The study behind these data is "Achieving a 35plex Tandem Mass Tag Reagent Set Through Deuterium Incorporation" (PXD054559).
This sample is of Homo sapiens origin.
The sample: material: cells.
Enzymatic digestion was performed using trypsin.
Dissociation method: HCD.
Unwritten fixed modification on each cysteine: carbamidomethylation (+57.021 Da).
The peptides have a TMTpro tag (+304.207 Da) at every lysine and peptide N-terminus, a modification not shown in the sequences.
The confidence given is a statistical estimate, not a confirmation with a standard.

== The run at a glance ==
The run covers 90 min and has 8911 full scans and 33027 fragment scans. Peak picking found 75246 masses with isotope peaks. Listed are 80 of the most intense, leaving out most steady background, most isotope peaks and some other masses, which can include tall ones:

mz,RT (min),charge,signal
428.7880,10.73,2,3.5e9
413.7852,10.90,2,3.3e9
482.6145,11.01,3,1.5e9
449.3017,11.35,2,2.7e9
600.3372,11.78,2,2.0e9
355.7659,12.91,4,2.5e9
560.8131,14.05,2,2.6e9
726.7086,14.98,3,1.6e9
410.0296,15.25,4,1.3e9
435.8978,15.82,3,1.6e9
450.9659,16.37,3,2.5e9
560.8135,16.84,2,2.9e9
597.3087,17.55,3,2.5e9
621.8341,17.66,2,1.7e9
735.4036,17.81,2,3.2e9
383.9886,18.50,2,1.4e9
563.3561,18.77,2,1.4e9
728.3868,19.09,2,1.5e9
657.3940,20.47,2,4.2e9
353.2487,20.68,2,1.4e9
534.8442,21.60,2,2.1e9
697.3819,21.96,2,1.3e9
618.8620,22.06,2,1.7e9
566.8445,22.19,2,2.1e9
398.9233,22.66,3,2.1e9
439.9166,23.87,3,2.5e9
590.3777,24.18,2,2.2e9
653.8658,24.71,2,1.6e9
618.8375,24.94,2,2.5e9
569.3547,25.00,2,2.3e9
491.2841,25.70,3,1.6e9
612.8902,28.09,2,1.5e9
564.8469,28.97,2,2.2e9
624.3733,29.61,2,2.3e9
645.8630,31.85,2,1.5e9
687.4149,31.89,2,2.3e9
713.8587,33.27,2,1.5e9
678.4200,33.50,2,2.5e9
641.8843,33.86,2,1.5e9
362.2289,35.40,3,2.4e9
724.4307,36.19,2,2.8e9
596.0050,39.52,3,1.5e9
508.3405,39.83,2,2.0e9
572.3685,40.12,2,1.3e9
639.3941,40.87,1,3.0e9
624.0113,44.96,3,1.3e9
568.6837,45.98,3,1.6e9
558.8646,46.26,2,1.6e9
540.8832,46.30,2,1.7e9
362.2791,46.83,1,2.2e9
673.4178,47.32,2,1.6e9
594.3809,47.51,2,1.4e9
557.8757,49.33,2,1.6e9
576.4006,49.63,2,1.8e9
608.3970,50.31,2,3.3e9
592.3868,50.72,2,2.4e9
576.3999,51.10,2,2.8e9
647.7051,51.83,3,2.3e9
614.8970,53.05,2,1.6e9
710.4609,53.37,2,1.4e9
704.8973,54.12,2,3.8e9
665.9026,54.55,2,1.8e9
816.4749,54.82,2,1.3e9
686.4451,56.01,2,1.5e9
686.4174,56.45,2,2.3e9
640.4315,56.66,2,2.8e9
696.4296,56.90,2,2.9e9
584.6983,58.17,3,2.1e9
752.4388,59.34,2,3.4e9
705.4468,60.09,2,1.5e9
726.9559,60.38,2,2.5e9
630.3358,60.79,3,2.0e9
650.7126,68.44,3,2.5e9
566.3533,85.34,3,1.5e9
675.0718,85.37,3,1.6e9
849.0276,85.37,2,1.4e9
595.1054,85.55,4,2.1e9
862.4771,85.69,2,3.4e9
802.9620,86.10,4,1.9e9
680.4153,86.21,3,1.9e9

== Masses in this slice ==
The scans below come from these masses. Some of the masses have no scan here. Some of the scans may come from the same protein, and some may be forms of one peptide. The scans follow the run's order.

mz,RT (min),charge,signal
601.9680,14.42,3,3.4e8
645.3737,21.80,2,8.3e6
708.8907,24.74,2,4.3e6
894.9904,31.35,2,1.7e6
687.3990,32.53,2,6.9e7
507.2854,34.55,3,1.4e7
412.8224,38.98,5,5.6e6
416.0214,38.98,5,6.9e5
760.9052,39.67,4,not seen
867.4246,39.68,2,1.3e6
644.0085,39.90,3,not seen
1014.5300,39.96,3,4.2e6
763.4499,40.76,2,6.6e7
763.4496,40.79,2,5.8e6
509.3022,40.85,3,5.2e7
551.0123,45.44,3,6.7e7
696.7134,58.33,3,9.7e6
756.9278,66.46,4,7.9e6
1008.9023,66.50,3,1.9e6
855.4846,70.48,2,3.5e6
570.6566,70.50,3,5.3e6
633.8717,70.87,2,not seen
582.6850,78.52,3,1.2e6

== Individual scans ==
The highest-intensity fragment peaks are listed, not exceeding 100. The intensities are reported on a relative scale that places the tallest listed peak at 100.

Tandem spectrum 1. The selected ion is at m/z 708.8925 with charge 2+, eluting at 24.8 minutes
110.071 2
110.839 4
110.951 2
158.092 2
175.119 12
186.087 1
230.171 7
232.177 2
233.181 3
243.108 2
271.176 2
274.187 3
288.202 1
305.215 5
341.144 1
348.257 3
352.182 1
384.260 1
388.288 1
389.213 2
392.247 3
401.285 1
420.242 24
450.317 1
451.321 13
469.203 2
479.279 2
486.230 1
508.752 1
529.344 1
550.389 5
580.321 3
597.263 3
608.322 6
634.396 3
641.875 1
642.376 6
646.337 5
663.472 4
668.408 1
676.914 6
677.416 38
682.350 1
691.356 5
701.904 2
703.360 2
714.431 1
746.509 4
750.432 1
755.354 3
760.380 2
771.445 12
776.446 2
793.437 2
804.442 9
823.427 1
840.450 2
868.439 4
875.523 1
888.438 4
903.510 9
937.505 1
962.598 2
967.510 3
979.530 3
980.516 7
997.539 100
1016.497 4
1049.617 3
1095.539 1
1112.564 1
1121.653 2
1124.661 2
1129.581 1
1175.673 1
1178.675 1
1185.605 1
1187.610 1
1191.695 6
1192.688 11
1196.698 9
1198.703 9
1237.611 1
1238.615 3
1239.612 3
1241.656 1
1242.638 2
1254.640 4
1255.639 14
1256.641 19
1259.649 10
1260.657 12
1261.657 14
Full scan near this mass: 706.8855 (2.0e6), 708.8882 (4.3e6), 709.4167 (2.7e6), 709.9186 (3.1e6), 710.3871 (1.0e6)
Likeliest peptide: DPEGGQQLLR
Assignment confidence: confident
Protein: Isoform 4 of Tubulin epsilon and delta complex protein 1 (TEDC1, Q86SX3-4)
Fragment annotation:
175.12: y1 +R
288.20: y2 +L
401.29: y3 +L
529.34: y4 +Q
714.43: y6 +GQ
771.45: y7 +G
997.54: y9 +PE
420.24: b1 +D
646.34: b3 +PE
703.36: b4 +G
760.38: b5 +G
888.44: b6 +Q
1016.50: b7 +Q
1129.58: b8 +L
158.09: y1-NH3
271.18: y2-NH3
384.26: y3-NH3
979.53: y9-H2O
980.52: y9-NH3
1112.56: b8-NH3
392.25: a1
243.11: int GGQ
341.14: int PEGG
469.20: int PEGGQ
597.26: int PEGGQQ
305.22: cleaved tag

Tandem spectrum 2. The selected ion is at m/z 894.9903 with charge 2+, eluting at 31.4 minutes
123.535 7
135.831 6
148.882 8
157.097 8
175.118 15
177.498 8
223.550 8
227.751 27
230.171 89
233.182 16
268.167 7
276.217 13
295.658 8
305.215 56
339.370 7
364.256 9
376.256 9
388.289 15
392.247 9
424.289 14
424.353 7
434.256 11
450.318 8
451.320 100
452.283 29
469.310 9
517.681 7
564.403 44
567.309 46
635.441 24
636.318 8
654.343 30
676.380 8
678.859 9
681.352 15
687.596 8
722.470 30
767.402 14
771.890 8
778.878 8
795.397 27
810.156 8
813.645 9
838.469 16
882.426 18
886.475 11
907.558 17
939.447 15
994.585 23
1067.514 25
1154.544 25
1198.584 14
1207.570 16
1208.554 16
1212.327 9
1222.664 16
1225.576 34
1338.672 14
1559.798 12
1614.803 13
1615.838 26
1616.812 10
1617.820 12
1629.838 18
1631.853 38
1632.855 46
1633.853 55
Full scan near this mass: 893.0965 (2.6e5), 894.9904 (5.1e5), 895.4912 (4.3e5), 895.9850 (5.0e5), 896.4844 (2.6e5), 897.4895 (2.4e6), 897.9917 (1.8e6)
Likeliest peptide: FDNNSGQSAIK
Assignment confidence: confident
Protein: Nuclear receptor corepressor 1 (NCOR1, O75376)
Fragment annotation:
451.32: y1 +K
564.40: y2 +I
635.44: y3 +A
722.47: y4 +S
907.56: y6 +GQ
994.59: y7 +S
1222.66: y9 +NN
452.28: b1 +F
567.31: b2 +D
681.35: b3 +N
795.40: b4 +N
882.43: b5 +S
939.45: b6 +G
1067.51: b7 +Q
1154.54: b8 +S
1225.58: b9 +A
1338.67: b10 +I
1207.57: b9-H2O
1208.55: b9-NH3
424.29: a1
767.40: a4
886.48: parent-NH3++
305.22: cleaved tag

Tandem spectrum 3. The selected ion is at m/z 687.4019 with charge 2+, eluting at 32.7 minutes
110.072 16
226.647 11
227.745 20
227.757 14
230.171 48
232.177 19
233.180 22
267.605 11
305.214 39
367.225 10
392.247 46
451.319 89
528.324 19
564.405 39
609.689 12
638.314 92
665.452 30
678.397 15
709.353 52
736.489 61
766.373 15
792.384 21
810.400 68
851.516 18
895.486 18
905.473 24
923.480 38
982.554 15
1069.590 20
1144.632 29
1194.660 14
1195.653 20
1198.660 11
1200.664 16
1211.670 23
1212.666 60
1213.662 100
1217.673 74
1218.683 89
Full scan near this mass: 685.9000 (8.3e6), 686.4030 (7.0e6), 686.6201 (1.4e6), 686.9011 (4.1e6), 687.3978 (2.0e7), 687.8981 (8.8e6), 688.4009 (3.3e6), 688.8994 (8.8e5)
Likeliest peptide: SMDATLK
Assignment confidence: confident
Protein: Charged multivesicular body protein 1b (CHMP1B, Q7LBR1)
Fragment annotation:
451.32: y1 +K
564.41: y2 +L
665.45: y3 +T
736.49: y4 +A
851.52: y5 +D
982.55: y6 +M
392.25: b1 +S
638.31: b3 +MD
709.35: b4 +A
810.40: b5 +T
923.48: b6 +L
792.38: b5-H2O
905.47: b6-H2O
895.49: a6
678.40: parent-H2O++
305.21: cleaved tag

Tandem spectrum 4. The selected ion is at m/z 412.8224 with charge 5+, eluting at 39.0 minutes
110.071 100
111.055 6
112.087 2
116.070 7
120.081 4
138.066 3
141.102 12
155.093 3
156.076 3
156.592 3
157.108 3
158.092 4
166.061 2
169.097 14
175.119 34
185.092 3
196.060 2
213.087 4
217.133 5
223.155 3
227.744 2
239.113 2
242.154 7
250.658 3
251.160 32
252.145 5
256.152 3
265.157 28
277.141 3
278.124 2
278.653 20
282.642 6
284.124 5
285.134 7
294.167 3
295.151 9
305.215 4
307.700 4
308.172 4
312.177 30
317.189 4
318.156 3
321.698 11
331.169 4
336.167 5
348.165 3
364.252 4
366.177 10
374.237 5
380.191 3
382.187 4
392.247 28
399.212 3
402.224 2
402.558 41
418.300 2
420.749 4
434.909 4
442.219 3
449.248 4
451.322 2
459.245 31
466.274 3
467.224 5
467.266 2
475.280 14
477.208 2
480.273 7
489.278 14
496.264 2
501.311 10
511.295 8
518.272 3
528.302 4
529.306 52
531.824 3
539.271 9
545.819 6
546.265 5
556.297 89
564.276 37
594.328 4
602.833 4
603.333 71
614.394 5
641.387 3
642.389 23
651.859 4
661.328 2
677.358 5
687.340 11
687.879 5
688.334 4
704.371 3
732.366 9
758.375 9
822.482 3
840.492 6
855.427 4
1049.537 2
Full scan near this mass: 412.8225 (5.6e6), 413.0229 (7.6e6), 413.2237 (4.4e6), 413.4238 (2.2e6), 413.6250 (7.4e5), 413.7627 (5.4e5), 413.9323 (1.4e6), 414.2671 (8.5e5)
Likeliest peptide: SHLPTHLDPAMPFHR
Assignment confidence: confident
Protein: Nuclear receptor corepressor 1 (NCOR1, O75376)
Fragment annotation:
175.12: y1 +R
312.18: y2 +H
156.59: y2++
459.25: y3 +F
556.30: y4 +P
278.65: y4++
687.34: y5 +M
758.38: y6 +A
855.43: y7 +P
661.33: y11++
392.25: b1 +S
529.31: b2 +H
265.16: b2++
642.39: b3 +L
321.70: b3++
840.49: b5 +PT
420.75: b5++
489.28: b6++ +H
545.82: b7++ +L
603.33: b8++ +D
402.56: b8+++
651.86: b9++ +P
434.91: b9+++
157.11: y1-H2O
158.09: y1-NH3
294.17: y2-H2O
295.15: y2-NH3
442.22: y3-NH3
539.27: y4-NH3
511.30: b2-H2O
256.15: b2-H2O++
822.48: b5-H2O
480.27: b6-H2O++
594.33: b8-H2O++
364.25: a1
501.31: a2
614.39: a3
141.10: int PA-CO
169.10: int PA
185.09: int DP-CO
213.09: int DP
239.11: int TH
284.12: int DPA
285.13: int FH
318.16: int PTH-H2O
336.17: int PTH
366.18: int HLD
382.19: int PFH
449.25: int HLPT
467.22: int THLD
564.28: int PTHLD
110.07: immonium H
112.09: immonium R-NH3
120.08: immonium F
305.22: cleaved tag

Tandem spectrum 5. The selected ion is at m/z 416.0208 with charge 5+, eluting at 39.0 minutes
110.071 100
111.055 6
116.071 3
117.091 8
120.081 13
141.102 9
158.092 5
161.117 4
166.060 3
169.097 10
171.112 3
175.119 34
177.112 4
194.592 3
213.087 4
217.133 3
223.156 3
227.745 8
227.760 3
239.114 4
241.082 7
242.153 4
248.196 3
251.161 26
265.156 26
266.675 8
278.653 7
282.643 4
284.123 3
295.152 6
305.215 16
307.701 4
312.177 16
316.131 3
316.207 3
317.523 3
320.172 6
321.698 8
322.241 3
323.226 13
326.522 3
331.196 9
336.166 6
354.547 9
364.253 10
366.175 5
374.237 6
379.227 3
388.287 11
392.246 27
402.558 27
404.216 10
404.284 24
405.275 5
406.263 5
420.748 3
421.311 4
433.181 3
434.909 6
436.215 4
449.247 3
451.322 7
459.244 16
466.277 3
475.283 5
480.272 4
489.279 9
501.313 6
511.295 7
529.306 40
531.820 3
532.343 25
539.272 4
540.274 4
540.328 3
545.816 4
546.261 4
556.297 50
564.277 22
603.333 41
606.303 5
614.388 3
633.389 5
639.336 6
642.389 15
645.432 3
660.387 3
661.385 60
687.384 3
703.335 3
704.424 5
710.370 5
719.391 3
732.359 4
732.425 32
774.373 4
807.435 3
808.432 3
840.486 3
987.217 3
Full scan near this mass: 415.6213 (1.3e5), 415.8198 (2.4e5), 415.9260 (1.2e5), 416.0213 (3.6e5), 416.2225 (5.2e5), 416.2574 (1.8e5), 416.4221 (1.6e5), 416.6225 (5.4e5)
Relative to scan 4, the neutral mass is about 15.99 Da heavier. The peaks in common include that scan's b8++, b8+++, b9+++, y1, y2, y3, y4 and y4++. Shifted by that mass: scan 4's y5 to 703.34, y6 to 774.37.
Likeliest peptide: SHLPTHLDPAM[Oxidation]PFHR
Assignment confidence: confident
Protein: Nuclear receptor corepressor 1 (NCOR1, O75376)
Fragment annotation:
175.12: y1 +R
312.18: y2 +H
459.24: y3 +F
556.30: y4 +P
278.65: y4++
703.34: y5 +M[Oxidation]
774.37: y6 +A
436.22: y7++ +P
392.25: b1 +S
529.31: b2 +H
265.16: b2++
642.39: b3 +L
321.70: b3++
840.49: b5 +PT
420.75: b5++
489.28: b6++ +H
326.52: b6+++
545.82: b7++ +L
603.33: b8++ +D
402.56: b8+++
434.91: b9+++ +P
687.38: b10++ +A
158.09: y1-NH3
295.15: y2-NH3
539.27: y4-NH3
639.34: y5-CH4SO
710.37: y6-CH4SO
404.22: y7-CH4SO++
511.30: b2-H2O
480.27: b6-H2O++
364.25: a1
501.31: a2
141.10: int PA-CO
169.10: int PA
213.09: int DP
239.11: int TH
284.12: int DPA
316.13: int PAM[Oxidation]
336.17: int PTH
366.18: int HLD
449.25: int HLPT
564.28: int PTHLD
110.07: immonium H
120.08: immonium F
305.22: cleaved tag

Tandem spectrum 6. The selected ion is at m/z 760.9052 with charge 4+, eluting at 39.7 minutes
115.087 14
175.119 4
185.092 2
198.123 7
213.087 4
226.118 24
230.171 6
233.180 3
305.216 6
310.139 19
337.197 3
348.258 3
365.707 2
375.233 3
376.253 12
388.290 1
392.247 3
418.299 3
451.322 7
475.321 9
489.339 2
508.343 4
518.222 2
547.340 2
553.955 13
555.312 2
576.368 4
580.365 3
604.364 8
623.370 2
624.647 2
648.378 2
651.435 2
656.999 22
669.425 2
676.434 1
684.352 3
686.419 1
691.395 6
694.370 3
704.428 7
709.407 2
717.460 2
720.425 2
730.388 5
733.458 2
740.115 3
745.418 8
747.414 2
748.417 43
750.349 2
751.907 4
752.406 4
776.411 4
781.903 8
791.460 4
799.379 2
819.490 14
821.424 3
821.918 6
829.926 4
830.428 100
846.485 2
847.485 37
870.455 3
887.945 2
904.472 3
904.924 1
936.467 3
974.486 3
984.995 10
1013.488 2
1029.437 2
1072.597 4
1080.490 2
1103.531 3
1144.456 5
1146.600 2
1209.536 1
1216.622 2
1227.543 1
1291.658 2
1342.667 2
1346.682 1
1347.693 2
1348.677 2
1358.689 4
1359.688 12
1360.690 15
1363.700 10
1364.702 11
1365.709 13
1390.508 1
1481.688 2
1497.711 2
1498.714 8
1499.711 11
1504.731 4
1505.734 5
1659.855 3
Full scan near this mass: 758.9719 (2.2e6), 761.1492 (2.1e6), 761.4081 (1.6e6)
Likeliest peptide: AVESGVPQPPDPPVQRDEEEEK
Assignment confidence: fairly confident
Protein: BRCA2 and CDKN1A-interacting protein (BCCIP, Q9P287)
Fragment annotation:
451.32: y1 +K
580.37: y2 +E
709.41: y3 +E
781.90: y10++
1659.86: y11 +P
830.43: y11++
553.96: y11+++
887.95: y12++ +D
936.47: y13++ +P
624.65: y13+++
985.00: y14++ +P
657.00: y14+++
376.25: b1 +A
475.32: b2 +V
604.36: b3 +E
691.40: b4 +S
748.42: b5 +G
847.49: b6 +V
1072.60: b8 +PQ
821.42: y4-NH3
1348.68: y8-H2O
821.92: y11-NH3++
1364.70: b11-NH3
348.26: a1
576.37: a3
720.43: a5
819.49: a6
185.09: int PD-CO
198.12: int PQ-CO
213.09: int PD
226.12: int PQ
310.14: int PPD
305.22: cleaved tag
1365.71: b11-NH3 13C

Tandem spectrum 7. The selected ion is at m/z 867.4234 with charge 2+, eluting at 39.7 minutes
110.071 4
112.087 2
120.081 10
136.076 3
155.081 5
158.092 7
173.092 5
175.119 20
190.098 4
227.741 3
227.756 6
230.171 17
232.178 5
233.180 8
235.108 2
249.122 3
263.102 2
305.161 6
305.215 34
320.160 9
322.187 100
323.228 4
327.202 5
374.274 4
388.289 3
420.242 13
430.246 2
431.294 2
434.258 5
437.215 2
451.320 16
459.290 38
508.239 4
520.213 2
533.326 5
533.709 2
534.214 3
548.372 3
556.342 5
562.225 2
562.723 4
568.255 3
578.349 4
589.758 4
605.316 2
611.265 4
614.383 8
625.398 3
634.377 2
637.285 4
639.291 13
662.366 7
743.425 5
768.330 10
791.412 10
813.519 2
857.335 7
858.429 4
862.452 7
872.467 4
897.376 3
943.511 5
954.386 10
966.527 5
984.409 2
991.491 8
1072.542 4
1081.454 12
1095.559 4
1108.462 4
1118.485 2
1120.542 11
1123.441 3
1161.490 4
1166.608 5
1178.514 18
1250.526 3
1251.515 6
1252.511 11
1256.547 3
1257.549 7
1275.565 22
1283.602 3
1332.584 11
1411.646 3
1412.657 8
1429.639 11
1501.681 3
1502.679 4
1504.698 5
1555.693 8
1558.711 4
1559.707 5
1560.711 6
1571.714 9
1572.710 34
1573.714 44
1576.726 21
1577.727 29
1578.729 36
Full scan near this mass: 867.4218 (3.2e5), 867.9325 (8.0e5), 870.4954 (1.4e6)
Likeliest peptide: PGPPPSEEAMDFR
Assignment confidence: confident
Protein: Symplekin (SYMPK, Q92797)
Fragment annotation:
175.12: y1 +R
322.19: y2 +F
437.22: y3 +D
568.26: y4 +M
639.29: y5 +A
768.33: y6 +E
897.38: y7 +E
984.41: y8 +S
1081.45: y9 +P
1178.51: y10 +P
589.76: y10++
1275.57: y11 +P
1332.58: y12 +G
459.29: b2 +PG
556.34: b3 +P
966.53: b7
1095.56: b8 +E
1166.61: b9 +A
1412.66: b11 +MD
158.09: y1-NH3
305.16: y2-NH3
1161.49: y10-NH3
1257.55: y11-H2O
374.27: a1
431.29: a2
858.43: parent-H2O++
508.24: int PPPSE
611.27: int PPSEEA
637.29: int PPPSEE
112.09: immonium R-NH3
120.08: immonium F
305.22: cleaved tag

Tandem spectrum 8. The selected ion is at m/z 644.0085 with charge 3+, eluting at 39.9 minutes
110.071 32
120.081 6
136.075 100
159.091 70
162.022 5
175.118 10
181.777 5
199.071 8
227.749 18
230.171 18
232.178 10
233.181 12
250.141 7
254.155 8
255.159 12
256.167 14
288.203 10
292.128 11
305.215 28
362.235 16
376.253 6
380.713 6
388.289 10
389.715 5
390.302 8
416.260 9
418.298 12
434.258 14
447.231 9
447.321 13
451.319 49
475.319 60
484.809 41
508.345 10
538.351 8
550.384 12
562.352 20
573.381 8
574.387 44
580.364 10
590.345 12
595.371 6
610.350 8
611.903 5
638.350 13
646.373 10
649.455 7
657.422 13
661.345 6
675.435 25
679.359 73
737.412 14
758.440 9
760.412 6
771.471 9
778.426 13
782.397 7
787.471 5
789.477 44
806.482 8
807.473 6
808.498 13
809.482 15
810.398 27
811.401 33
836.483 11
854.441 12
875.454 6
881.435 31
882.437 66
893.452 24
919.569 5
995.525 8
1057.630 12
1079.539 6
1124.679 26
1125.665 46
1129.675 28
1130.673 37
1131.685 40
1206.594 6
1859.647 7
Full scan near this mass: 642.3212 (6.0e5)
Likeliest peptide: no peptide assigned

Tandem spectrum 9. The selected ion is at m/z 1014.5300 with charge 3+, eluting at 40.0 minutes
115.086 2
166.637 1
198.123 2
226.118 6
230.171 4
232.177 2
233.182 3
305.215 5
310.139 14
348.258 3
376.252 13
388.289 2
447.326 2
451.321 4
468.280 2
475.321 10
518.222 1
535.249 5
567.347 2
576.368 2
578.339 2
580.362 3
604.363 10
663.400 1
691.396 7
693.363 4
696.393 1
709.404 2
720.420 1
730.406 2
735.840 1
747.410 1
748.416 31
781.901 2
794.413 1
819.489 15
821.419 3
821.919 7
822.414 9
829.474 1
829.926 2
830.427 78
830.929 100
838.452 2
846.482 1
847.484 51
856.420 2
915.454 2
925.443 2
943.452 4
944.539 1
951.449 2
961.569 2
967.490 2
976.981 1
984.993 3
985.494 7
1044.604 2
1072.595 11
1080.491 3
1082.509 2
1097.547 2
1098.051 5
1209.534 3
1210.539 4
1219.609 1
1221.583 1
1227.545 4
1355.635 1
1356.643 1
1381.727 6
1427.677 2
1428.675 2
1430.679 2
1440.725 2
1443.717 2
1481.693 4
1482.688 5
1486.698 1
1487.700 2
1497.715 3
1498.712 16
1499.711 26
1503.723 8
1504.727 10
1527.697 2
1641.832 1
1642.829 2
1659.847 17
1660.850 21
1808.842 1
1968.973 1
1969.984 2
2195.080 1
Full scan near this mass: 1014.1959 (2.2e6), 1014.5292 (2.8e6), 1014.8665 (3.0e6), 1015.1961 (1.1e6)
Likeliest peptide: AVESGVPQPPDPPVQRDEEEEK isolated at M+1
Assignment confidence: fairly confident
Protein: BRCA2 and CDKN1A-interacting protein (BCCIP, Q9P287)
Fragment annotation:
451.32: y1 +K
580.36: y2 +E
709.40: y3 +E
838.45: y4 +E
967.49: y5 +E
1082.51: y6 +D
781.90: y10++
1659.85: y11 +P
830.43: y11++
1968.97: y14 +PPD
984.99: y14++
1097.55: y16++ +PQ
376.25: b1 +A
475.32: b2 +V
604.36: b3 +E
691.40: b4 +S
748.42: b5 +G
847.48: b6 +V
944.54: b7 +P
1072.60: b8 +Q
1381.73: b11 +PPD
821.42: y4-NH3
1221.58: y7-NH3
1641.83: y11-H2O
1642.83: y11-NH3
821.92: y11-NH3++
730.41: b5-H2O
829.47: b6-H2O
348.26: a1
447.33: a2
576.37: a3
663.40: a4
720.42: a5
819.49: a6
1044.60: a8
198.12: int PQ-CO
226.12: int PQ
310.14: int PPD
535.25: int PQPPD
578.34: int PPVQR
693.36: int PPVQRD
305.22: cleaved tag
822.41: y11-NH3++ 13C
830.93: y11++ 13C
985.49: y14++ 13C
1098.05: y16++ 13C
1660.85: y11 13C
1969.98: y14 13C

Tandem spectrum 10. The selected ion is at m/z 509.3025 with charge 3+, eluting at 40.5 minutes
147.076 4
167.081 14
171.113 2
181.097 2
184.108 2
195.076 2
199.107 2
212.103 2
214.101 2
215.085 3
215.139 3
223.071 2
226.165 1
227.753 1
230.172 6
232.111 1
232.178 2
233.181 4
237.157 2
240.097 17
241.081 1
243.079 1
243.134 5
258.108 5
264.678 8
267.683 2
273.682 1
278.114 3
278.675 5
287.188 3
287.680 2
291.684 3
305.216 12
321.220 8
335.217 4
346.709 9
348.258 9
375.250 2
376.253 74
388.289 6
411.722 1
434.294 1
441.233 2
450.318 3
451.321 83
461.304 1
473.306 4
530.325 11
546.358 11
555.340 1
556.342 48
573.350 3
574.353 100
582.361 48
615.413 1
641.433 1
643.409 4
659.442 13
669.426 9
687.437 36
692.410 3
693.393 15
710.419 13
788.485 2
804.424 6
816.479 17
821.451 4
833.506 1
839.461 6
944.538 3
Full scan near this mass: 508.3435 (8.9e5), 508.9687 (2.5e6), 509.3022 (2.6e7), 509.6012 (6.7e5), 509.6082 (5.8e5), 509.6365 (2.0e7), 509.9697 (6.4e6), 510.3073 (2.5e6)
Likeliest peptide: APTIEQMK
Assignment confidence: confident
Protein: Mitogen-activated protein kinase 1 (MAPK1, P28482)
Fragment annotation:
451.32: y1 +K
226.17: y1++
582.36: y2 +M
291.68: y2++
710.42: y3 +Q
839.46: y4 +E
376.25: b1 +A
473.31: b2 +P
574.35: b3 +T
687.44: b4 +I
816.48: b5 +E
944.54: b6 +Q
434.29: y1-NH3
692.41: y3-H2O
693.39: y3-NH3
821.45: y4-H2O
411.72: y4-NH3++
556.34: b3-H2O
669.43: b4-H2O
348.26: a1
546.36: a3
659.44: a4
788.49: a5
171.11: int PT-CO
181.10: int PT-H2O
199.11: int PT
215.14: int TI
240.10: int EQ-H2O
243.13: int IE
258.11: int EQ
441.23: int PTIE
305.22: cleaved tag

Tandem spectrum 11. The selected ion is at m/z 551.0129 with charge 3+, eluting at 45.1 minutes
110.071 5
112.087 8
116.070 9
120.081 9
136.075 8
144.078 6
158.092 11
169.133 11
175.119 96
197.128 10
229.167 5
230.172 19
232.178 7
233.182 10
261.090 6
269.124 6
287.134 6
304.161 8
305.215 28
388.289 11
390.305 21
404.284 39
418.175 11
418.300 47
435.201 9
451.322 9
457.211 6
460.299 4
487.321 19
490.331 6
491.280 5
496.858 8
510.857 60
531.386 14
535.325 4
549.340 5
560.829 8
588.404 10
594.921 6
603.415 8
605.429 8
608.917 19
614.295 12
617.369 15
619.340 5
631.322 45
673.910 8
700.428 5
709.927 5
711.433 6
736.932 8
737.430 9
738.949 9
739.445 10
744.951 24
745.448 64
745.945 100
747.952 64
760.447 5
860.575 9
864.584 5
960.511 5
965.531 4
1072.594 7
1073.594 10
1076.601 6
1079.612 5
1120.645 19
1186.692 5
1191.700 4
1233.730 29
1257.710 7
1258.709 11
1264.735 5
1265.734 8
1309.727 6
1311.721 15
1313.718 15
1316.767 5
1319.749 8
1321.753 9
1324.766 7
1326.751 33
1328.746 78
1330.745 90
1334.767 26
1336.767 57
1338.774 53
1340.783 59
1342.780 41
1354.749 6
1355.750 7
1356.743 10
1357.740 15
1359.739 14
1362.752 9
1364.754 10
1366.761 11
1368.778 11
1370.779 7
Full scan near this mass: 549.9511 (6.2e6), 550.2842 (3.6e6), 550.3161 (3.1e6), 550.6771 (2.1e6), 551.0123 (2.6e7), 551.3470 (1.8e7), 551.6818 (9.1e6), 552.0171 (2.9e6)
Likeliest peptide: ILGKPVMER
Assignment confidence: confident
Protein: Guanidinoacetate N-methyltransferase (GAMT, Q14353)
Fragment annotation:
175.12: y1 +R
304.16: y2 +E
435.20: y3 +M
631.32: y5 +PV
1120.65: y7 +GK
560.83: y7++
1233.73: y8 +L
617.37: y8++
418.30: b1 +I
531.39: b2 +L
588.40: b3 +G
510.86: b4++ +K
608.92: b6++ +PV
158.09: y1-NH3
287.13: y2-NH3
418.18: y3-NH3
614.30: y5-NH3
390.31: a1
457.21: int PVME
603.42: int LGK
112.09: immonium R-NH3
305.22: cleaved tag

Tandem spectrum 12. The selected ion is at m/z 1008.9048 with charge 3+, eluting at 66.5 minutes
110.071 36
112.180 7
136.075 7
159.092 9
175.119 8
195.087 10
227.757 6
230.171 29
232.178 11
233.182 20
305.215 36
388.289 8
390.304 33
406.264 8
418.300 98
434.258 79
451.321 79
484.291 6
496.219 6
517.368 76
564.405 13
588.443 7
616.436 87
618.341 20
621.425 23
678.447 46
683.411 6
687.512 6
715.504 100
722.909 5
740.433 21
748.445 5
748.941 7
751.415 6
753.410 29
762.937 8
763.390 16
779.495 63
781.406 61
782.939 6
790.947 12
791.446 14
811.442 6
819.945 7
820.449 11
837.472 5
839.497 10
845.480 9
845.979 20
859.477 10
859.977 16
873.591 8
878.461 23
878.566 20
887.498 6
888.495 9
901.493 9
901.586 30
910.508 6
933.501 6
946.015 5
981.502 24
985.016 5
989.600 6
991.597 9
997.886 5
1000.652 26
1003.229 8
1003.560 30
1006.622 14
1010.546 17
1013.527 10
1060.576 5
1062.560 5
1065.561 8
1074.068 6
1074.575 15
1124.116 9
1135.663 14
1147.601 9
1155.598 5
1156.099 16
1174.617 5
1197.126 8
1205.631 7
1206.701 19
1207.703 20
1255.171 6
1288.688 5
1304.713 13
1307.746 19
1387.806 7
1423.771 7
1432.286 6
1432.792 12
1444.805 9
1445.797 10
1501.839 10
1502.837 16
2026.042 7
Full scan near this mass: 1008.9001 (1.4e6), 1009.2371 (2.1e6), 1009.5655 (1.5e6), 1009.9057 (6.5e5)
Likeliest peptide: IVVVWVGTNNHGHTAEQVTGGIK
Assignment confidence: confident
Protein: Platelet-activating factor acetylhydrolase IB subunit alpha1 (PAFAH1B3, Q15102)
Fragment annotation:
451.32: y1 +K
564.41: y2 +I
621.43: y3 +G
678.45: y4 +G
779.50: y5 +T
878.57: y6 +V
1006.62: y7 +Q
1135.66: y8 +E
1206.70: y9 +A
1307.75: y10 +T
1444.81: y11 +H
722.91: y11++
1501.84: y12 +G
751.42: y12++
819.95: y13++ +H
1062.56: y18++
1155.60: y19++ +W
418.30: b1 +I
517.37: b2 +V
616.44: b3 +V
715.50: b4 +V
901.59: b5 +W
1000.65: b6 +V
790.95: b12++
859.48: b13++ +H
1074.07: b17++
989.60: y7-NH3
811.44: y13-NH3++
901.49: b14-NH3++
1065.56: b17-NH3++
390.30: a1
588.44: a3
687.51: a4
873.59: a5
1003.23: parent-NH3+++
195.09: int HG
484.29: int VVVW
110.07: immonium H
159.09: immonium W
305.22: cleaved tag
791.45: b12++ 13C
820.45: y13++ 13C
859.98: b13++ 13C
1074.58: b17++ 13C
1207.70: y9 13C
1445.80: y11 13C
1502.84: y12 13C

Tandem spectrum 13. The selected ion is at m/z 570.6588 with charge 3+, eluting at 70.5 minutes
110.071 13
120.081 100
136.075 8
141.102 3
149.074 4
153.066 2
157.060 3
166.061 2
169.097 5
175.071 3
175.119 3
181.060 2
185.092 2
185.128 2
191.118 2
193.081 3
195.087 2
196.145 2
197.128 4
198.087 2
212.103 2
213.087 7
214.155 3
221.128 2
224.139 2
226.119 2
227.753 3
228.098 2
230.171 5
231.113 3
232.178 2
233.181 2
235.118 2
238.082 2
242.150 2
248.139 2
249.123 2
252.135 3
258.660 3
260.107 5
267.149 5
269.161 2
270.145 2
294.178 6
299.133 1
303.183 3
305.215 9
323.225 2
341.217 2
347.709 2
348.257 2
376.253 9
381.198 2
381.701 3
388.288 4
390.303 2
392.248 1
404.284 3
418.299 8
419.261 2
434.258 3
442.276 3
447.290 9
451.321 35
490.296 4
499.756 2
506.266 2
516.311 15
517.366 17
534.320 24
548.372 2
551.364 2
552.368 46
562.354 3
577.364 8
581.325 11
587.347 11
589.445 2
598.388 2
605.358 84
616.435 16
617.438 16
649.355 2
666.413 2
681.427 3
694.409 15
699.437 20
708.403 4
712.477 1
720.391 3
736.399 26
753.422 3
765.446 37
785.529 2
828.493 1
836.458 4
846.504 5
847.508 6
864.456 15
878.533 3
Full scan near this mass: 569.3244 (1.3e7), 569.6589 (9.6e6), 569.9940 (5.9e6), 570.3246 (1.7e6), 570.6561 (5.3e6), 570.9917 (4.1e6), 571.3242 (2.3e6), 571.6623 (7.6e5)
Likeliest peptide: AASAMQFFTK
Assignment confidence: confident
Protein: GTP cyclohydrolase 1 (GCH1, P30793)
Fragment annotation:
451.32: y1 +K
552.37: y2 +T
699.44: y3 +F
846.50: y4 +F
376.25: b1 +A
447.29: b2 +A
534.32: b3 +S
605.36: b4 +A
736.40: b5 +M
864.46: b6 +Q
681.43: y3-H2O
341.22: y3-H2O++
828.49: y4-H2O
516.31: b3-H2O
587.35: b4-H2O
348.26: a1
577.36: a4
708.40: a5
836.46: a6
221.13: int FT-CO
231.11: int FT-H2O
249.12: int FT
260.11: int MQ
120.08: immonium F
305.22: cleaved tag

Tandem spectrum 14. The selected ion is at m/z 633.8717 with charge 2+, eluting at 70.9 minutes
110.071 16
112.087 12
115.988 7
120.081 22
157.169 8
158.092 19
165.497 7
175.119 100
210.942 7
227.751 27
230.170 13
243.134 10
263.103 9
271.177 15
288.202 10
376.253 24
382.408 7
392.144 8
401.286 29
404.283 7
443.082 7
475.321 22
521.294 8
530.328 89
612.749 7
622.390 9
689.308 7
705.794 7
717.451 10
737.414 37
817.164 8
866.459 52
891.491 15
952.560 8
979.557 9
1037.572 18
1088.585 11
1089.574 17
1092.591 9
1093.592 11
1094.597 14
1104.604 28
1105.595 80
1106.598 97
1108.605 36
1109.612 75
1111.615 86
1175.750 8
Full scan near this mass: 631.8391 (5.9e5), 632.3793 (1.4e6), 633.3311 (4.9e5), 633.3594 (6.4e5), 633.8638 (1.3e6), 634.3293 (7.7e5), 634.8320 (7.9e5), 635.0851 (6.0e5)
Likeliest peptide: AVFN[Deamidated]EILR
Assignment confidence: confident
Protein: HCLS1-binding protein 3 (HS1BP3, Q53T59)
Fragment annotation:
175.12: y1 +R
288.20: y2 +L
401.29: y3 +I
530.33: y4 +E
891.49: y7 +VFN[Deamidated]
376.25: b1 +A
475.32: b2 +V
622.39: b3 +F
737.41: b4 +N[Deamidated]
866.46: b5 +E
158.09: y1-NH3
271.18: y2-NH3
392.14: int FN[Deamidated]E
112.09: immonium R-NH3
120.08: immonium F

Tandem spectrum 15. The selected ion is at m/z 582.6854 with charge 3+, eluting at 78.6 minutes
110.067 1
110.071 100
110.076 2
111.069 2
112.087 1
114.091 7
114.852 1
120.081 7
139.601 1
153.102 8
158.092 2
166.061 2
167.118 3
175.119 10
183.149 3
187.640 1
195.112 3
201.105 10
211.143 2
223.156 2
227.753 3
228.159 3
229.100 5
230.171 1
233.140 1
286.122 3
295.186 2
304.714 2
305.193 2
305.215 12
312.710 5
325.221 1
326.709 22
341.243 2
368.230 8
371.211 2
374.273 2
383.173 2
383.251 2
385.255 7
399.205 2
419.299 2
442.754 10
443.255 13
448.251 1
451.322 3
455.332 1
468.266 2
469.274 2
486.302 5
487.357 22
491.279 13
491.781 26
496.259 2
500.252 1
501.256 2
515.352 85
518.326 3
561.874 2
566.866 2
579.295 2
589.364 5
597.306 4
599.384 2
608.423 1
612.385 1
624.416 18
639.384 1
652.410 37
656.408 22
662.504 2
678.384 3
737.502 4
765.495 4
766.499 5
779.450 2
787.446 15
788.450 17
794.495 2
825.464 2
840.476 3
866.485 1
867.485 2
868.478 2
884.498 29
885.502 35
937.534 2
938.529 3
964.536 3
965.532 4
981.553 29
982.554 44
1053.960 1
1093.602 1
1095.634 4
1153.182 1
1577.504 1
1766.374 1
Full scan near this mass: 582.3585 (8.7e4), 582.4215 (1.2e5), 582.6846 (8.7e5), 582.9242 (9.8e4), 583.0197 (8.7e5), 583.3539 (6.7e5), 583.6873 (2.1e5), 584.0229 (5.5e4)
Likeliest peptide: PIHLPPMGLTPLR
Assignment confidence: confident
Protein: LYR motif-containing protein 1 (LYRM1, O43325)
Fragment annotation:
175.12: y1 +R
385.26: y3 +PL
486.30: y4 +T
599.38: y5 +L
656.41: y6 +G
787.45: y7 +M
884.50: y8 +P
442.75: y8++
981.55: y9 +P
491.28: y9++
515.35: b2 +PI
652.41: b3 +H
326.71: b3++
765.50: b4 +L
383.25: b4++
158.09: y1-NH3
368.23: y3-NH3
469.27: y4-NH3
639.38: y6-NH3
866.49: y8-H2O
964.54: y9-NH3
374.27: a1
487.36: a2
624.42: a3
737.50: a4
167.12: int PP-CO
183.15: int LP-CO
195.11: int PP
201.11: int PM-CO
211.14: int LP
229.10: int PM
286.12: int PMG
383.17: int PPMG
399.21: int PMGL
496.26: int PPMGL
500.25: int PMGLT
597.31: int PPMGLT
110.07: immonium H
112.09: immonium R-NH3
305.22: cleaved tag
965.53: y9-NH3 13C

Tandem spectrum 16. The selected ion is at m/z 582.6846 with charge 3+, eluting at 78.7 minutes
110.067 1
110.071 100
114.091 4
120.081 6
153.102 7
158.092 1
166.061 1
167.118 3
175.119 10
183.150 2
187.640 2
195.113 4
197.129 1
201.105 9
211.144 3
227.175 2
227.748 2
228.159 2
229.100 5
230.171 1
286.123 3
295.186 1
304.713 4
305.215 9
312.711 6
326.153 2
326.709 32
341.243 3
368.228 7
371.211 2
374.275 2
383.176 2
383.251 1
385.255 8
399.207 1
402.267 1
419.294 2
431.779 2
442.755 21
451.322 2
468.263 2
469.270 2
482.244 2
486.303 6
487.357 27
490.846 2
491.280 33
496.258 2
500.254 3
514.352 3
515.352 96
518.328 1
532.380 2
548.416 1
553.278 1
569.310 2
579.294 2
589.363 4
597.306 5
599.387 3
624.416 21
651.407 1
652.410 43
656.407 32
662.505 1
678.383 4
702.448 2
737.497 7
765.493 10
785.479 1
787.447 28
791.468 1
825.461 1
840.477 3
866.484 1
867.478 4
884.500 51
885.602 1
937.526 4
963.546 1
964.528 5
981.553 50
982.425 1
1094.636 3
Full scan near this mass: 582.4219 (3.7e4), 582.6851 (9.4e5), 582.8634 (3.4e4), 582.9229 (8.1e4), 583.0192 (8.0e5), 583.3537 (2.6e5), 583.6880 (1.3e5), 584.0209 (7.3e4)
Same precursor as scan 15 and at about the same time. Shared peaks include scan 15's y4, y5, y6, y7, y8, y8++, y9 and y9++.
Likeliest peptide: PIHLPPMGLTPLR
Assignment confidence: confident
Protein: LYR motif-containing protein 1 (LYRM1, O43325)
Fragment annotation:
175.12: y1 +R
385.26: y3 +PL
486.30: y4 +T
599.39: y5 +L
656.41: y6 +G
787.45: y7 +M
884.50: y8 +P
442.76: y8++
981.55: y9 +P
491.28: y9++
1094.64: y10 +L
402.27: b1 +P
515.35: b2 +I
652.41: b3 +H
326.71: b3++
765.49: b4 +L
383.25: b4++
431.78: b5++ +P
158.09: y1-NH3
368.23: y3-NH3
866.48: y8-H2O
867.48: y8-NH3
963.55: y9-H2O
964.53: y9-NH3
374.28: a1
487.36: a2
624.42: a3
737.50: a4
167.12: int PP-CO
183.15: int LP-CO
195.11: int PP
201.11: int PM-CO
211.14: int LP
229.10: int PM
286.12: int PMG
326.15: int PPM
383.18: int PPMG
399.21: int PMGL
496.26: int PPMGL
500.25: int PMGLT
597.31: int PPMGLT
110.07: immonium H
305.22: cleaved tag

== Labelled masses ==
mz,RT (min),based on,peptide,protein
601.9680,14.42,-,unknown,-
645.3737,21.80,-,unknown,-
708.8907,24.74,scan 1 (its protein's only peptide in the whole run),DPEGGQQLLR,TEDC1 (rests on one peptide)
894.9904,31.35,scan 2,FDNNSGQSAIK,NCOR1
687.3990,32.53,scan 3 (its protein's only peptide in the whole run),SMDATLK,CHMP1B (rests on one peptide)
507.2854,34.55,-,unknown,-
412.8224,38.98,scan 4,SHLPTHLDPAMPFHR,NCOR1
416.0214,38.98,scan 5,SHLPTHLDPAM[Oxidation]PFHR,NCOR1
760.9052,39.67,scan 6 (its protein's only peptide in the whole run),AVESGVPQPPDPPVQRDEEEEK,BCCIP (rests on one peptide)
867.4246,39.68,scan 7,PGPPPSEEAMDFR,SYMPK
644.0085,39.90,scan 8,unknown,-
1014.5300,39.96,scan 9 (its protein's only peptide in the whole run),AVESGVPQPPDPPVQRDEEEEK isolated at M+1,BCCIP (rests on one peptide)
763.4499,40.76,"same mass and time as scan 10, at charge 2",APTIEQMK,MAPK1
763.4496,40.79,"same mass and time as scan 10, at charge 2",APTIEQMK,MAPK1
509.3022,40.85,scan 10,APTIEQMK,MAPK1
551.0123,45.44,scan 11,ILGKPVMER,GAMT
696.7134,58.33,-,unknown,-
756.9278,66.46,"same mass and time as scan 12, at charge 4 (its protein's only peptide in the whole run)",IVVVWVGTNNHGHTAEQVTGGIK,PAFAH1B3 (rests on one peptide)
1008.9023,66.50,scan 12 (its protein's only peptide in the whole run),IVVVWVGTNNHGHTAEQVTGGIK,PAFAH1B3 (rests on one peptide)
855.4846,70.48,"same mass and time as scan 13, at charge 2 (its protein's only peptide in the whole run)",AASAMQFFTK,GCH1 (rests on one peptide)
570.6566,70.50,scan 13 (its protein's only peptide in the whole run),AASAMQFFTK,GCH1 (rests on one peptide)
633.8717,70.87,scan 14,AVFN[Deamidated]EILR,HS1BP3
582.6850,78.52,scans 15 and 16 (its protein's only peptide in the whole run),PIHLPPMGLTPLR,LYRM1 (rests on one peptide)

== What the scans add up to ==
- Scans 2, 4 and 5: 2 peptides of Nuclear receptor corepressor 1 (NCOR1, O75376). These scans cover residues 1390-1400 and 1562-1576 of its 2440 residues.